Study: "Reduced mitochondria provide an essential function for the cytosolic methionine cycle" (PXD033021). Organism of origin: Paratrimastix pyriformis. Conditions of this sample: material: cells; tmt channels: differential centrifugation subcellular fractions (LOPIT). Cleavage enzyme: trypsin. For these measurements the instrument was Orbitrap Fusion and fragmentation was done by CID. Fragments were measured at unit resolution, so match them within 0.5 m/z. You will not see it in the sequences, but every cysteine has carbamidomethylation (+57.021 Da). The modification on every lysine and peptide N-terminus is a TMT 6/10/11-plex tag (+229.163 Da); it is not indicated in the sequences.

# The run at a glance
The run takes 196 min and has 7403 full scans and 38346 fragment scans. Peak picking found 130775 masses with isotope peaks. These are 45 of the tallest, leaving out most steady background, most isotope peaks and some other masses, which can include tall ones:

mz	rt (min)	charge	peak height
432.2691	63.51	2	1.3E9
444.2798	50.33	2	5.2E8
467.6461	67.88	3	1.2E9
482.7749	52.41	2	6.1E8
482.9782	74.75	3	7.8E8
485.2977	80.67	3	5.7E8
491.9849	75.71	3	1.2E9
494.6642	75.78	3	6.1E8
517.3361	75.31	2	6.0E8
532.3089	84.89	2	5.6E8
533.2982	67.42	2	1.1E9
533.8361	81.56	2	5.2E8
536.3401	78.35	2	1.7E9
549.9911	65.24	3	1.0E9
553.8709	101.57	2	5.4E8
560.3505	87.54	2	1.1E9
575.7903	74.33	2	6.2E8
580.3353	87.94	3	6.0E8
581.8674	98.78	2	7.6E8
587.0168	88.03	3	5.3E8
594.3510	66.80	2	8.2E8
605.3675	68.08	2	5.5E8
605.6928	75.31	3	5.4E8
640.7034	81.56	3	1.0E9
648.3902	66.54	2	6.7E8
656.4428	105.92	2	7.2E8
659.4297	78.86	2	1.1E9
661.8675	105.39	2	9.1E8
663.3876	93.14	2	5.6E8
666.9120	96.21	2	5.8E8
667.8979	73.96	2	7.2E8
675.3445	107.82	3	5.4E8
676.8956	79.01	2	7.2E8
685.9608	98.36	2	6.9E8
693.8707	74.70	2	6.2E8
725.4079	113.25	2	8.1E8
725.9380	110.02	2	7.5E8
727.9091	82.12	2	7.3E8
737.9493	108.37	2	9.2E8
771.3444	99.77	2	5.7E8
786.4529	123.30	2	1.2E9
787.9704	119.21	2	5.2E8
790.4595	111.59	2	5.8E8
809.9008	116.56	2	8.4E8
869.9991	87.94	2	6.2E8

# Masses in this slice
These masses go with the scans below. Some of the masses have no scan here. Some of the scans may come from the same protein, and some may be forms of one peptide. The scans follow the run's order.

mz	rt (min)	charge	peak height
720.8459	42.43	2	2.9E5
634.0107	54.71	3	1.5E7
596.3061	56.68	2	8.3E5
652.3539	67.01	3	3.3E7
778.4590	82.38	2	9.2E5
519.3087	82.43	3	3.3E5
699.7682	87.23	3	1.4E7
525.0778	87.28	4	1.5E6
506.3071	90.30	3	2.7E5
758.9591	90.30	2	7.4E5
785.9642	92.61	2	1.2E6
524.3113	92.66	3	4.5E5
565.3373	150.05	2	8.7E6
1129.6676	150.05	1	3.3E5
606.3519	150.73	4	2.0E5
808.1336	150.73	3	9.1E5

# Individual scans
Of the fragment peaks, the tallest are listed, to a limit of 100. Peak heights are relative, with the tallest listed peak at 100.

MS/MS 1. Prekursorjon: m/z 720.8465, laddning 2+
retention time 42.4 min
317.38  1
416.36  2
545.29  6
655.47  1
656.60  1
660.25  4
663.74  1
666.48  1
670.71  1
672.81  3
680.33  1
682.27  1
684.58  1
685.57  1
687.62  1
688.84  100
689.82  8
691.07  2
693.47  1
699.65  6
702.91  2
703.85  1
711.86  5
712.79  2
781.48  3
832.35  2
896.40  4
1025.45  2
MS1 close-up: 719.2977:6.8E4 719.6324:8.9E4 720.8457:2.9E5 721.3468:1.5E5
Proposed peptide: STM[Oxidation]TDDEIQR
Est. probability: 90%
Source protein: Serine/threonine protein kinase (PAPYR_6468, A0ABQ8UIB9)
Assignments:
mz,ion
545.29,y4
711.86,precursor-H2O++
896.40,b6
660.25,y5
781.48,b5
1025.45,b7

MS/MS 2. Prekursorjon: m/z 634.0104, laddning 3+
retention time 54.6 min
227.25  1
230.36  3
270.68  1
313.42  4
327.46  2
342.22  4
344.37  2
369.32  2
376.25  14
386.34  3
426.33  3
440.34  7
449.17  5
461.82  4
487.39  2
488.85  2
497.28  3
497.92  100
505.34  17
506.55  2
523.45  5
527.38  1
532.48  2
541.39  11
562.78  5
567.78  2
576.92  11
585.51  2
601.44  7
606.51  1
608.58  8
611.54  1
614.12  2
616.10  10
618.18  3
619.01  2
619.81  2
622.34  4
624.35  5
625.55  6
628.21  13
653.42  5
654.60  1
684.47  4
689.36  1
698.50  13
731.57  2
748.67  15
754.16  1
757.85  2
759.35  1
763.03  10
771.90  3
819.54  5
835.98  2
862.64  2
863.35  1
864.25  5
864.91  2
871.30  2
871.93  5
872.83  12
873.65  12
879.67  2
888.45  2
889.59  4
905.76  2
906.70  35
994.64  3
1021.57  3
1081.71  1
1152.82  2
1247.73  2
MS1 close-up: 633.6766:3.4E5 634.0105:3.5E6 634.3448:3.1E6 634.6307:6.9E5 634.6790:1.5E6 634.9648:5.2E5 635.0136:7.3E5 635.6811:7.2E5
Proposed peptide: RPGIPEDSANEEK
Est. probability: 99%
Source protein: DNA-directed RNA polymerases I and III subunit RPAC1 (PAPYR_4274, A0ABQ8UMP2)
Assignments:
mz,ion
497.92,b7++
906.70,y6
505.34,y2
748.67,y4
376.25,y1
628.21,precursor-H2O+++
698.50,b11++
541.39,b8++
576.92,b9++
763.03,b12++
440.34,b6++
624.35,y9++
653.42,b4
819.54,y5
523.45,b3-NH3
1021.57,y7
386.34,b1
994.64,b7
327.46,b4++
1152.82,b9
654.60,b4 iso1

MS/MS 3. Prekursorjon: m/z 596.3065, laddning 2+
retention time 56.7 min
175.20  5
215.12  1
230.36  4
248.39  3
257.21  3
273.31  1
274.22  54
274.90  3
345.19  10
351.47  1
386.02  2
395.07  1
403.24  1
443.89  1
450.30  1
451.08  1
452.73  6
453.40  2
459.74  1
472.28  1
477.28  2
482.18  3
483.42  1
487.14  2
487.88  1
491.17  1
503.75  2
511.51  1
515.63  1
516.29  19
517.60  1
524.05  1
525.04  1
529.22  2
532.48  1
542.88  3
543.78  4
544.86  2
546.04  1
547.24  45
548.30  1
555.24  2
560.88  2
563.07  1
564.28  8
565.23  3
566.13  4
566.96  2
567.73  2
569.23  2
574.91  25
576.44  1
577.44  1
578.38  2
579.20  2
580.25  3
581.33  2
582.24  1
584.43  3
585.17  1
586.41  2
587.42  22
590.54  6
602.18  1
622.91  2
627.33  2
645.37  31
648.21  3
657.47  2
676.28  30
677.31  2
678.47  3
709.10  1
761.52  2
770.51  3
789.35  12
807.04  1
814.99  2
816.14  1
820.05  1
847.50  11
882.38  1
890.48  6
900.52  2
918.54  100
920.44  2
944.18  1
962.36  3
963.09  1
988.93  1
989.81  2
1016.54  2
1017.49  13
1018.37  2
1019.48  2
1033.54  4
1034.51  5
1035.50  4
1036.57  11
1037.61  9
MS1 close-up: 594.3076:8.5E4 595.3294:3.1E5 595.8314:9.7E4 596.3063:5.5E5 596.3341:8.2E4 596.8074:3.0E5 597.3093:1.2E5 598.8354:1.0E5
Proposed peptide: DSDEIEVR
Est. probability: 99%
Source protein: rRNA-processing protein FCF1 (PAPYR_3658, A0ABQ8UU60)
Assignments:
mz,ion
918.54,b6
274.22,y2
547.24,b3
645.37,y5
676.28,b4
587.42,precursor-H2O++
516.29,y4
1017.49,b7
789.35,b5
847.50,y7
345.19,b1
890.48,a6
175.20,y1
257.21,y2-NH3
627.33,y5-H2O
1018.37,b7 iso1
677.31,b4 iso1
548.30,b3 iso1

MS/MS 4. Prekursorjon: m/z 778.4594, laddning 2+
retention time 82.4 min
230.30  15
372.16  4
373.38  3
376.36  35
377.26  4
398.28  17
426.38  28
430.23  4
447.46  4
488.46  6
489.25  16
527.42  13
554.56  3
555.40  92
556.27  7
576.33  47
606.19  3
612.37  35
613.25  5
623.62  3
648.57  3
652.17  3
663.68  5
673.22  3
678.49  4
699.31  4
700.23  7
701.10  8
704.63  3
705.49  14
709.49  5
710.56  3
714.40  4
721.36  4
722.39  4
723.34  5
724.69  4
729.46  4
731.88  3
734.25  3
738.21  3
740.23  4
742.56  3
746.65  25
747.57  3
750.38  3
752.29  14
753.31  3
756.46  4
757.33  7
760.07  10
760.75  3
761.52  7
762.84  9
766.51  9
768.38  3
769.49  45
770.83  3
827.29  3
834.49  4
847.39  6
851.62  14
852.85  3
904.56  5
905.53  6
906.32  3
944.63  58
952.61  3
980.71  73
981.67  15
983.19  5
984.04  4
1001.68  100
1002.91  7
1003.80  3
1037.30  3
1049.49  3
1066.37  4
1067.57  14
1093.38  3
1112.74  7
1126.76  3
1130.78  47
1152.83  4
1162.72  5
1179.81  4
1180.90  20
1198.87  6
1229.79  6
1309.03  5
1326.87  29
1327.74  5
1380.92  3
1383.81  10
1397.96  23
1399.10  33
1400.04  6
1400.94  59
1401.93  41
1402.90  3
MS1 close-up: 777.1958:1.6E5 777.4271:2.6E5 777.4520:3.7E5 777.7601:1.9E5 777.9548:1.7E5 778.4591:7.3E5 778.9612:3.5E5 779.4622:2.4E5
Proposed peptide: PVEGPAAESLK
Est. probability: 99%
Source protein: DNA-directed RNA polymerases I and III subunit RPAC1 (PAPYR_4274, A0ABQ8UMP2)
Assignments:
mz,ion
1001.68,y8
555.40,b3
980.71,b8
944.63,y7
576.33,y3
1130.78,y9
769.49,precursor-H2O++
376.36,y1
612.37,b4
426.38,b2
1180.90,b10
398.28,a2
489.25,y2
981.67,b8 iso1
1067.57,b9
705.49,y4
851.62,b7
527.42,a3
1112.74,y9-H2O
556.27,b3 iso1
1229.79,y10
709.49,b5
613.25,b4 iso1
1162.72,b10-H2O
377.26,y1 iso1
710.56,b5 iso1

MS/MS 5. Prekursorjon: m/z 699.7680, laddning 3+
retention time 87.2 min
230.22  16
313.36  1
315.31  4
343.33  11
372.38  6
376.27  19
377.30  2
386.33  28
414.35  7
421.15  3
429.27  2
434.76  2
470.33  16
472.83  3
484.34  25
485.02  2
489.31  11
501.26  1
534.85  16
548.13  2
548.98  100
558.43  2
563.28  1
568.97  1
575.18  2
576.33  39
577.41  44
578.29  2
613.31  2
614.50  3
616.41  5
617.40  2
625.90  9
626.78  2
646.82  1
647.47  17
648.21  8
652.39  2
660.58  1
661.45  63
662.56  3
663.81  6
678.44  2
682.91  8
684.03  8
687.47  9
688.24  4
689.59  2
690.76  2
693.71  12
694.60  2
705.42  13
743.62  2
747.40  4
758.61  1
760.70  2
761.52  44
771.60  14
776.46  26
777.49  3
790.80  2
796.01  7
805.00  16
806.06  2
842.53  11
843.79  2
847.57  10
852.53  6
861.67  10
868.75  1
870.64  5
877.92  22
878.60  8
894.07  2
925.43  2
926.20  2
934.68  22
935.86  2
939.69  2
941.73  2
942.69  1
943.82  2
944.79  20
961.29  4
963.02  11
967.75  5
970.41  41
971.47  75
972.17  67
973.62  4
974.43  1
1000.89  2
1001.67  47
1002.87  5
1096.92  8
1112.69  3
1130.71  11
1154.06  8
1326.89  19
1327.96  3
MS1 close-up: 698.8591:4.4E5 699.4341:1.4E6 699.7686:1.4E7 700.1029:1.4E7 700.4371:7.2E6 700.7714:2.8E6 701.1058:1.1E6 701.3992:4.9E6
Compared with scan 4, the neutral mass is about 541.38 Da heavier. Shared peaks include that scan's y1, y2, y3, y4, y7, y8 and y9. Shifted by that mass: scan 4's b2 to 967.75 (b5 here), b3 to 1096.92 (b6 here).
Proposed peptide: LAKPVEGPAAESLK
Est. probability: 99%
Source protein: DNA-directed RNA polymerases I and III subunit RPAC1 (PAPYR_4274, A0ABQ8UMP2)
Assignments:
mz,ion
548.98,b6++
661.45,b9++
1001.67,y8
761.52,b11++
577.41,b7++
576.33,y3
386.33,a2 or b3++
776.46,y5
484.34,b5++
877.92,y13++
944.79,y7
1326.89,y11
376.27,y1
805.00,b12++
771.60,b3
705.42,y4
489.31,y2
1130.71,y9
842.53,y12++
343.33,b1
847.57,y6
861.67,b13++
625.90,b8++
687.47,y4-H2O
1096.92,b6
414.35,b2
796.01,b12-H2O++
852.53,b13-H2O++
663.81,y11++
967.75,b5
315.31,a1
472.83,y7++
777.49,y5 iso1
1327.96,y11 iso1
1112.69,y9-H2O
652.39,b9-H2O++
558.43,y3-H2O
939.69,a5
377.30,y1 iso1

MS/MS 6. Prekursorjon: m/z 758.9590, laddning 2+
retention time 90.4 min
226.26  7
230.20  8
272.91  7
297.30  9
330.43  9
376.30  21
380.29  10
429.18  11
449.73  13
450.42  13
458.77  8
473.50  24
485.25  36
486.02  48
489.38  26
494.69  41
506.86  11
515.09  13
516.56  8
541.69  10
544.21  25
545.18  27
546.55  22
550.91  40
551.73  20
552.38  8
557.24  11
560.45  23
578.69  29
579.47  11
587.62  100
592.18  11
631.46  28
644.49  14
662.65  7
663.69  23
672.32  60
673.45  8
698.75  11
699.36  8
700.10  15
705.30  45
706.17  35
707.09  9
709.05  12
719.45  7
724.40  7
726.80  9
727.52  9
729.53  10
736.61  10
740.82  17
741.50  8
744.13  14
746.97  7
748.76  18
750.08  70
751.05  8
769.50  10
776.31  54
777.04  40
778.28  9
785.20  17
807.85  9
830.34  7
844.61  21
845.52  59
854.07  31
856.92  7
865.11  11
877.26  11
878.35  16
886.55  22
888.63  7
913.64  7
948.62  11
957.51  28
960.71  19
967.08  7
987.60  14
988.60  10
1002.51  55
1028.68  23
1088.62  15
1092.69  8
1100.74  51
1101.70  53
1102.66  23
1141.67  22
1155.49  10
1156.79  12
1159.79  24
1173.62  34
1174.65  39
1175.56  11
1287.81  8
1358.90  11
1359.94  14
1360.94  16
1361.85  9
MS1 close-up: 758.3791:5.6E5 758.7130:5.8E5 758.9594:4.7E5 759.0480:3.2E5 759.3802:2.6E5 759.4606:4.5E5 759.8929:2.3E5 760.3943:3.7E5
Proposed peptide: QAQDTLAALK
Est. probability: 99%
Source protein: Intraflagellar Transport Protein 72/74 (PAPYR_8455, A0ABQ8UAK9)
Assignments:
mz,ion
750.08,precursor-H2O++
672.32,b4
845.52,y6
957.51,b7
631.46,y4
489.38,y2
1159.79,y9
560.45,y3
1028.68,b8
1141.67,b9
886.55,b6
376.30,y1
960.71,y7
1088.62,y8
429.18,b2
557.24,b3
727.52,y5-NH3
673.45,b4 iso1

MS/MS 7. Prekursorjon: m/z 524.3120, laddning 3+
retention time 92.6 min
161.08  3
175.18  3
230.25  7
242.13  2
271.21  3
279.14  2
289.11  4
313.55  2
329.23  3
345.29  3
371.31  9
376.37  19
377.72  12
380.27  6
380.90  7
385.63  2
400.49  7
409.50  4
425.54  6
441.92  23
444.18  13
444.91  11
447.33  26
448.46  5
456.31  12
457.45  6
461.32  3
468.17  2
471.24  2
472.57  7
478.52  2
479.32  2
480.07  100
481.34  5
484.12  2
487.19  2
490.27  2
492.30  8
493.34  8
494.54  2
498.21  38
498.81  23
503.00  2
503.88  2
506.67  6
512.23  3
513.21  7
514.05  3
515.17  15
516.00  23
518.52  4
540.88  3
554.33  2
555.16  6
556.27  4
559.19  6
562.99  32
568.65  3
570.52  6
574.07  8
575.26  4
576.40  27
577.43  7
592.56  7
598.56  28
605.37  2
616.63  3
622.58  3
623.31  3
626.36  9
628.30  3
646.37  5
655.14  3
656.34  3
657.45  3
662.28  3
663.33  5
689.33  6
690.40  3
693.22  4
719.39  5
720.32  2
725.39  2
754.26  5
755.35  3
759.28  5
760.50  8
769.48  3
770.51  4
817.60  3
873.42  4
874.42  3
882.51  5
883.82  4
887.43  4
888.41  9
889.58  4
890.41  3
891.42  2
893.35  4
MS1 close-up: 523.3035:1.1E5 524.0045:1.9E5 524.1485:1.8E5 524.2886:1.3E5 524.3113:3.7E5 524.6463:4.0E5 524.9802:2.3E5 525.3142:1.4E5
Proposed peptide: DPALQQLEAK
Est. probability: 99%
Source protein: Intraflagellar Transport Protein 72/74 (PAPYR_8455, A0ABQ8UAK9)
Assignments:
mz,ion
498.21,b7++
562.99,b8++
598.56,b9++
576.40,y3
447.33,y2
441.92,b6++
376.37,y1
377.72,b5++
626.36,b4
577.43,y3 iso1
513.21,b3
882.51,b6
448.46,y2 iso1
514.05,b3 iso1

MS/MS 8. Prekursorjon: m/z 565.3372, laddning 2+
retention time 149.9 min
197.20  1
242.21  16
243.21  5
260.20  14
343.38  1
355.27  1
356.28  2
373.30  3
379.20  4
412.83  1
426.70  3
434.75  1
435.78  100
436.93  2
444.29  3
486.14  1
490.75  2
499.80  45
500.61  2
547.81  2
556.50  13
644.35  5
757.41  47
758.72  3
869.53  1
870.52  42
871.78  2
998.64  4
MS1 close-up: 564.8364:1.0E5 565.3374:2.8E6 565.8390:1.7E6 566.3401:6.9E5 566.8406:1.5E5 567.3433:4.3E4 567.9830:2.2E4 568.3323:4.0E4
Proposed peptide: IEGDLLQL
Est. probability: 99%
Source protein: DNA-directed RNA polymerases I and III subunit RPAC1 (PAPYR_4274, A0ABQ8UMP2)
Assignments:
mz,ion
757.41,b5
870.52,b6
242.21,y2-H2O
260.20,y2
556.50,precursor-H2O++
644.35,b4
998.64,b7
444.29,a2
373.30,y3
355.27,y3-H2O

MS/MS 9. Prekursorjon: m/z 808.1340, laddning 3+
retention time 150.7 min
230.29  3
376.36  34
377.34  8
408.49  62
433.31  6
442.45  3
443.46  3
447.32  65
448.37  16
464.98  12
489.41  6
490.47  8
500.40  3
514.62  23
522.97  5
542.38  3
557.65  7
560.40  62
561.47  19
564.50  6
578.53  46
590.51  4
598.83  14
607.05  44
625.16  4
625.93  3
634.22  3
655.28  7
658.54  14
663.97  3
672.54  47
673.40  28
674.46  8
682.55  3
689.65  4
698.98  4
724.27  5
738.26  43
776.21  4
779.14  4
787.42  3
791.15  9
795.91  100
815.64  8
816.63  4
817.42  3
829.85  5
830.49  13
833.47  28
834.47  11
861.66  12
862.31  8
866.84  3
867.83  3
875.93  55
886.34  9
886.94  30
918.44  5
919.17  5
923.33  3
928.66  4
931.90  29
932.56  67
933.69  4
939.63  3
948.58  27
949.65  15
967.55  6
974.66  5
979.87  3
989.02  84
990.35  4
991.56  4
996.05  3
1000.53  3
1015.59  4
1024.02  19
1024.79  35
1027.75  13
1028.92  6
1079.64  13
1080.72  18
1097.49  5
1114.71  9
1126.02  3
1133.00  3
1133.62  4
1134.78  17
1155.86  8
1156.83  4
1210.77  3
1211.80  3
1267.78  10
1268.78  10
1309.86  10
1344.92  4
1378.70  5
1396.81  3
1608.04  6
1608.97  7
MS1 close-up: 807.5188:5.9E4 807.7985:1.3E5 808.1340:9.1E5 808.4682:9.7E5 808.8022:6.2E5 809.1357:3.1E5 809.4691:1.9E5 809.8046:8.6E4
Proposed peptide: KIDIVQGMMDCLLAK
Est. probability: 99%
Source protein: rRNA-processing protein FCF1 (PAPYR_3658, A0ABQ8UU60)
Assignments:
mz,ion
795.91,b10++
989.02,b13++
447.32,y2
560.40,y3
408.49,b3++
875.93,b11++
672.54,a2 or b8++
578.53,b6++
607.05,b7++
738.26,b9++
376.36,y1
931.90,b12++
833.47,y5
948.58,y6
514.62,b5++
561.47,y3 iso1
1024.02,b14++
448.37,y2 iso1
949.65,y6 iso1
1027.75,b5
1079.64,y7
464.98,b4++
834.47,y5 iso1
1267.78,y9
815.64,b3
1155.86,b6
377.34,y1 iso1
1028.92,b5 iso1
1378.70,y10-NH3
918.44,y14++
928.66,b4
1156.83,b6 iso1
816.63,b3 iso1
682.55,b2-H2O
542.38,y3-H2O
1210.77,y8

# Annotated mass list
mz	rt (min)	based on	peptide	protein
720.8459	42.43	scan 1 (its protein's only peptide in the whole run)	STM[Oxidation]TDDEIQR	Serine/threonine protein kinase (A0ABQ8UIB9) (rests on one peptide)
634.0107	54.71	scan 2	RPGIPEDSANEEK	DNA-directed RNA polymerases I and III subunit RPAC1 (A0ABQ8UMP2)
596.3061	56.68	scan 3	DSDEIEVR	rRNA-processing protein FCF1 (A0ABQ8UU60)
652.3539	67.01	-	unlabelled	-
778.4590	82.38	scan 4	PVEGPAAESLK	DNA-directed RNA polymerases I and III subunit RPAC1 (A0ABQ8UMP2)
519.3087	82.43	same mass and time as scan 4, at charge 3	PVEGPAAESLK	DNA-directed RNA polymerases I and III subunit RPAC1 (A0ABQ8UMP2)
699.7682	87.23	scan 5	LAKPVEGPAAESLK	DNA-directed RNA polymerases I and III subunit RPAC1 (A0ABQ8UMP2)
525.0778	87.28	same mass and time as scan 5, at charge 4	LAKPVEGPAAESLK	DNA-directed RNA polymerases I and III subunit RPAC1 (A0ABQ8UMP2)
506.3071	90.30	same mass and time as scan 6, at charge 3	QAQDTLAALK	Intraflagellar Transport Protein 72/74 (A0ABQ8UAK9)
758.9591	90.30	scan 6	QAQDTLAALK	Intraflagellar Transport Protein 72/74 (A0ABQ8UAK9)
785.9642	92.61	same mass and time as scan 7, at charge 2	DPALQQLEAK	Intraflagellar Transport Protein 72/74 (A0ABQ8UAK9)
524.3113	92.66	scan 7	DPALQQLEAK	Intraflagellar Transport Protein 72/74 (A0ABQ8UAK9)
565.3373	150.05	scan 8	IEGDLLQL	DNA-directed RNA polymerases I and III subunit RPAC1 (A0ABQ8UMP2)
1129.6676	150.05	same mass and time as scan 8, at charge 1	IEGDLLQL	DNA-directed RNA polymerases I and III subunit RPAC1 (A0ABQ8UMP2)
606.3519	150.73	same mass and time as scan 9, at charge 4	KIDIVQGMMDCLLAK	rRNA-processing protein FCF1 (A0ABQ8UU60)
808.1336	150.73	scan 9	KIDIVQGMMDCLLAK	rRNA-processing protein FCF1 (A0ABQ8UU60)

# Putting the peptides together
- Scans 2, 4, 5 and 8: 4 peptides of DNA-directed RNA polymerases I and III subunit RPAC1 (PAPYR_4274, A0ABQ8UMP2). These scans cover residues 152-164, 243-256 and 345-352 of its 352 residues.
- Scans 3 and 9: 2 peptides of rRNA-processing protein FCF1 (PAPYR_3658, A0ABQ8UU60). These scans cover residues 37-44 and 81-95 of its 198 residues.
- Scans 6 and 7: 2 peptides of Intraflagellar Transport Protein 72/74 (PAPYR_8455, A0ABQ8UAK9). These scans cover residues 17-26 and 219-228 of its 278 residues.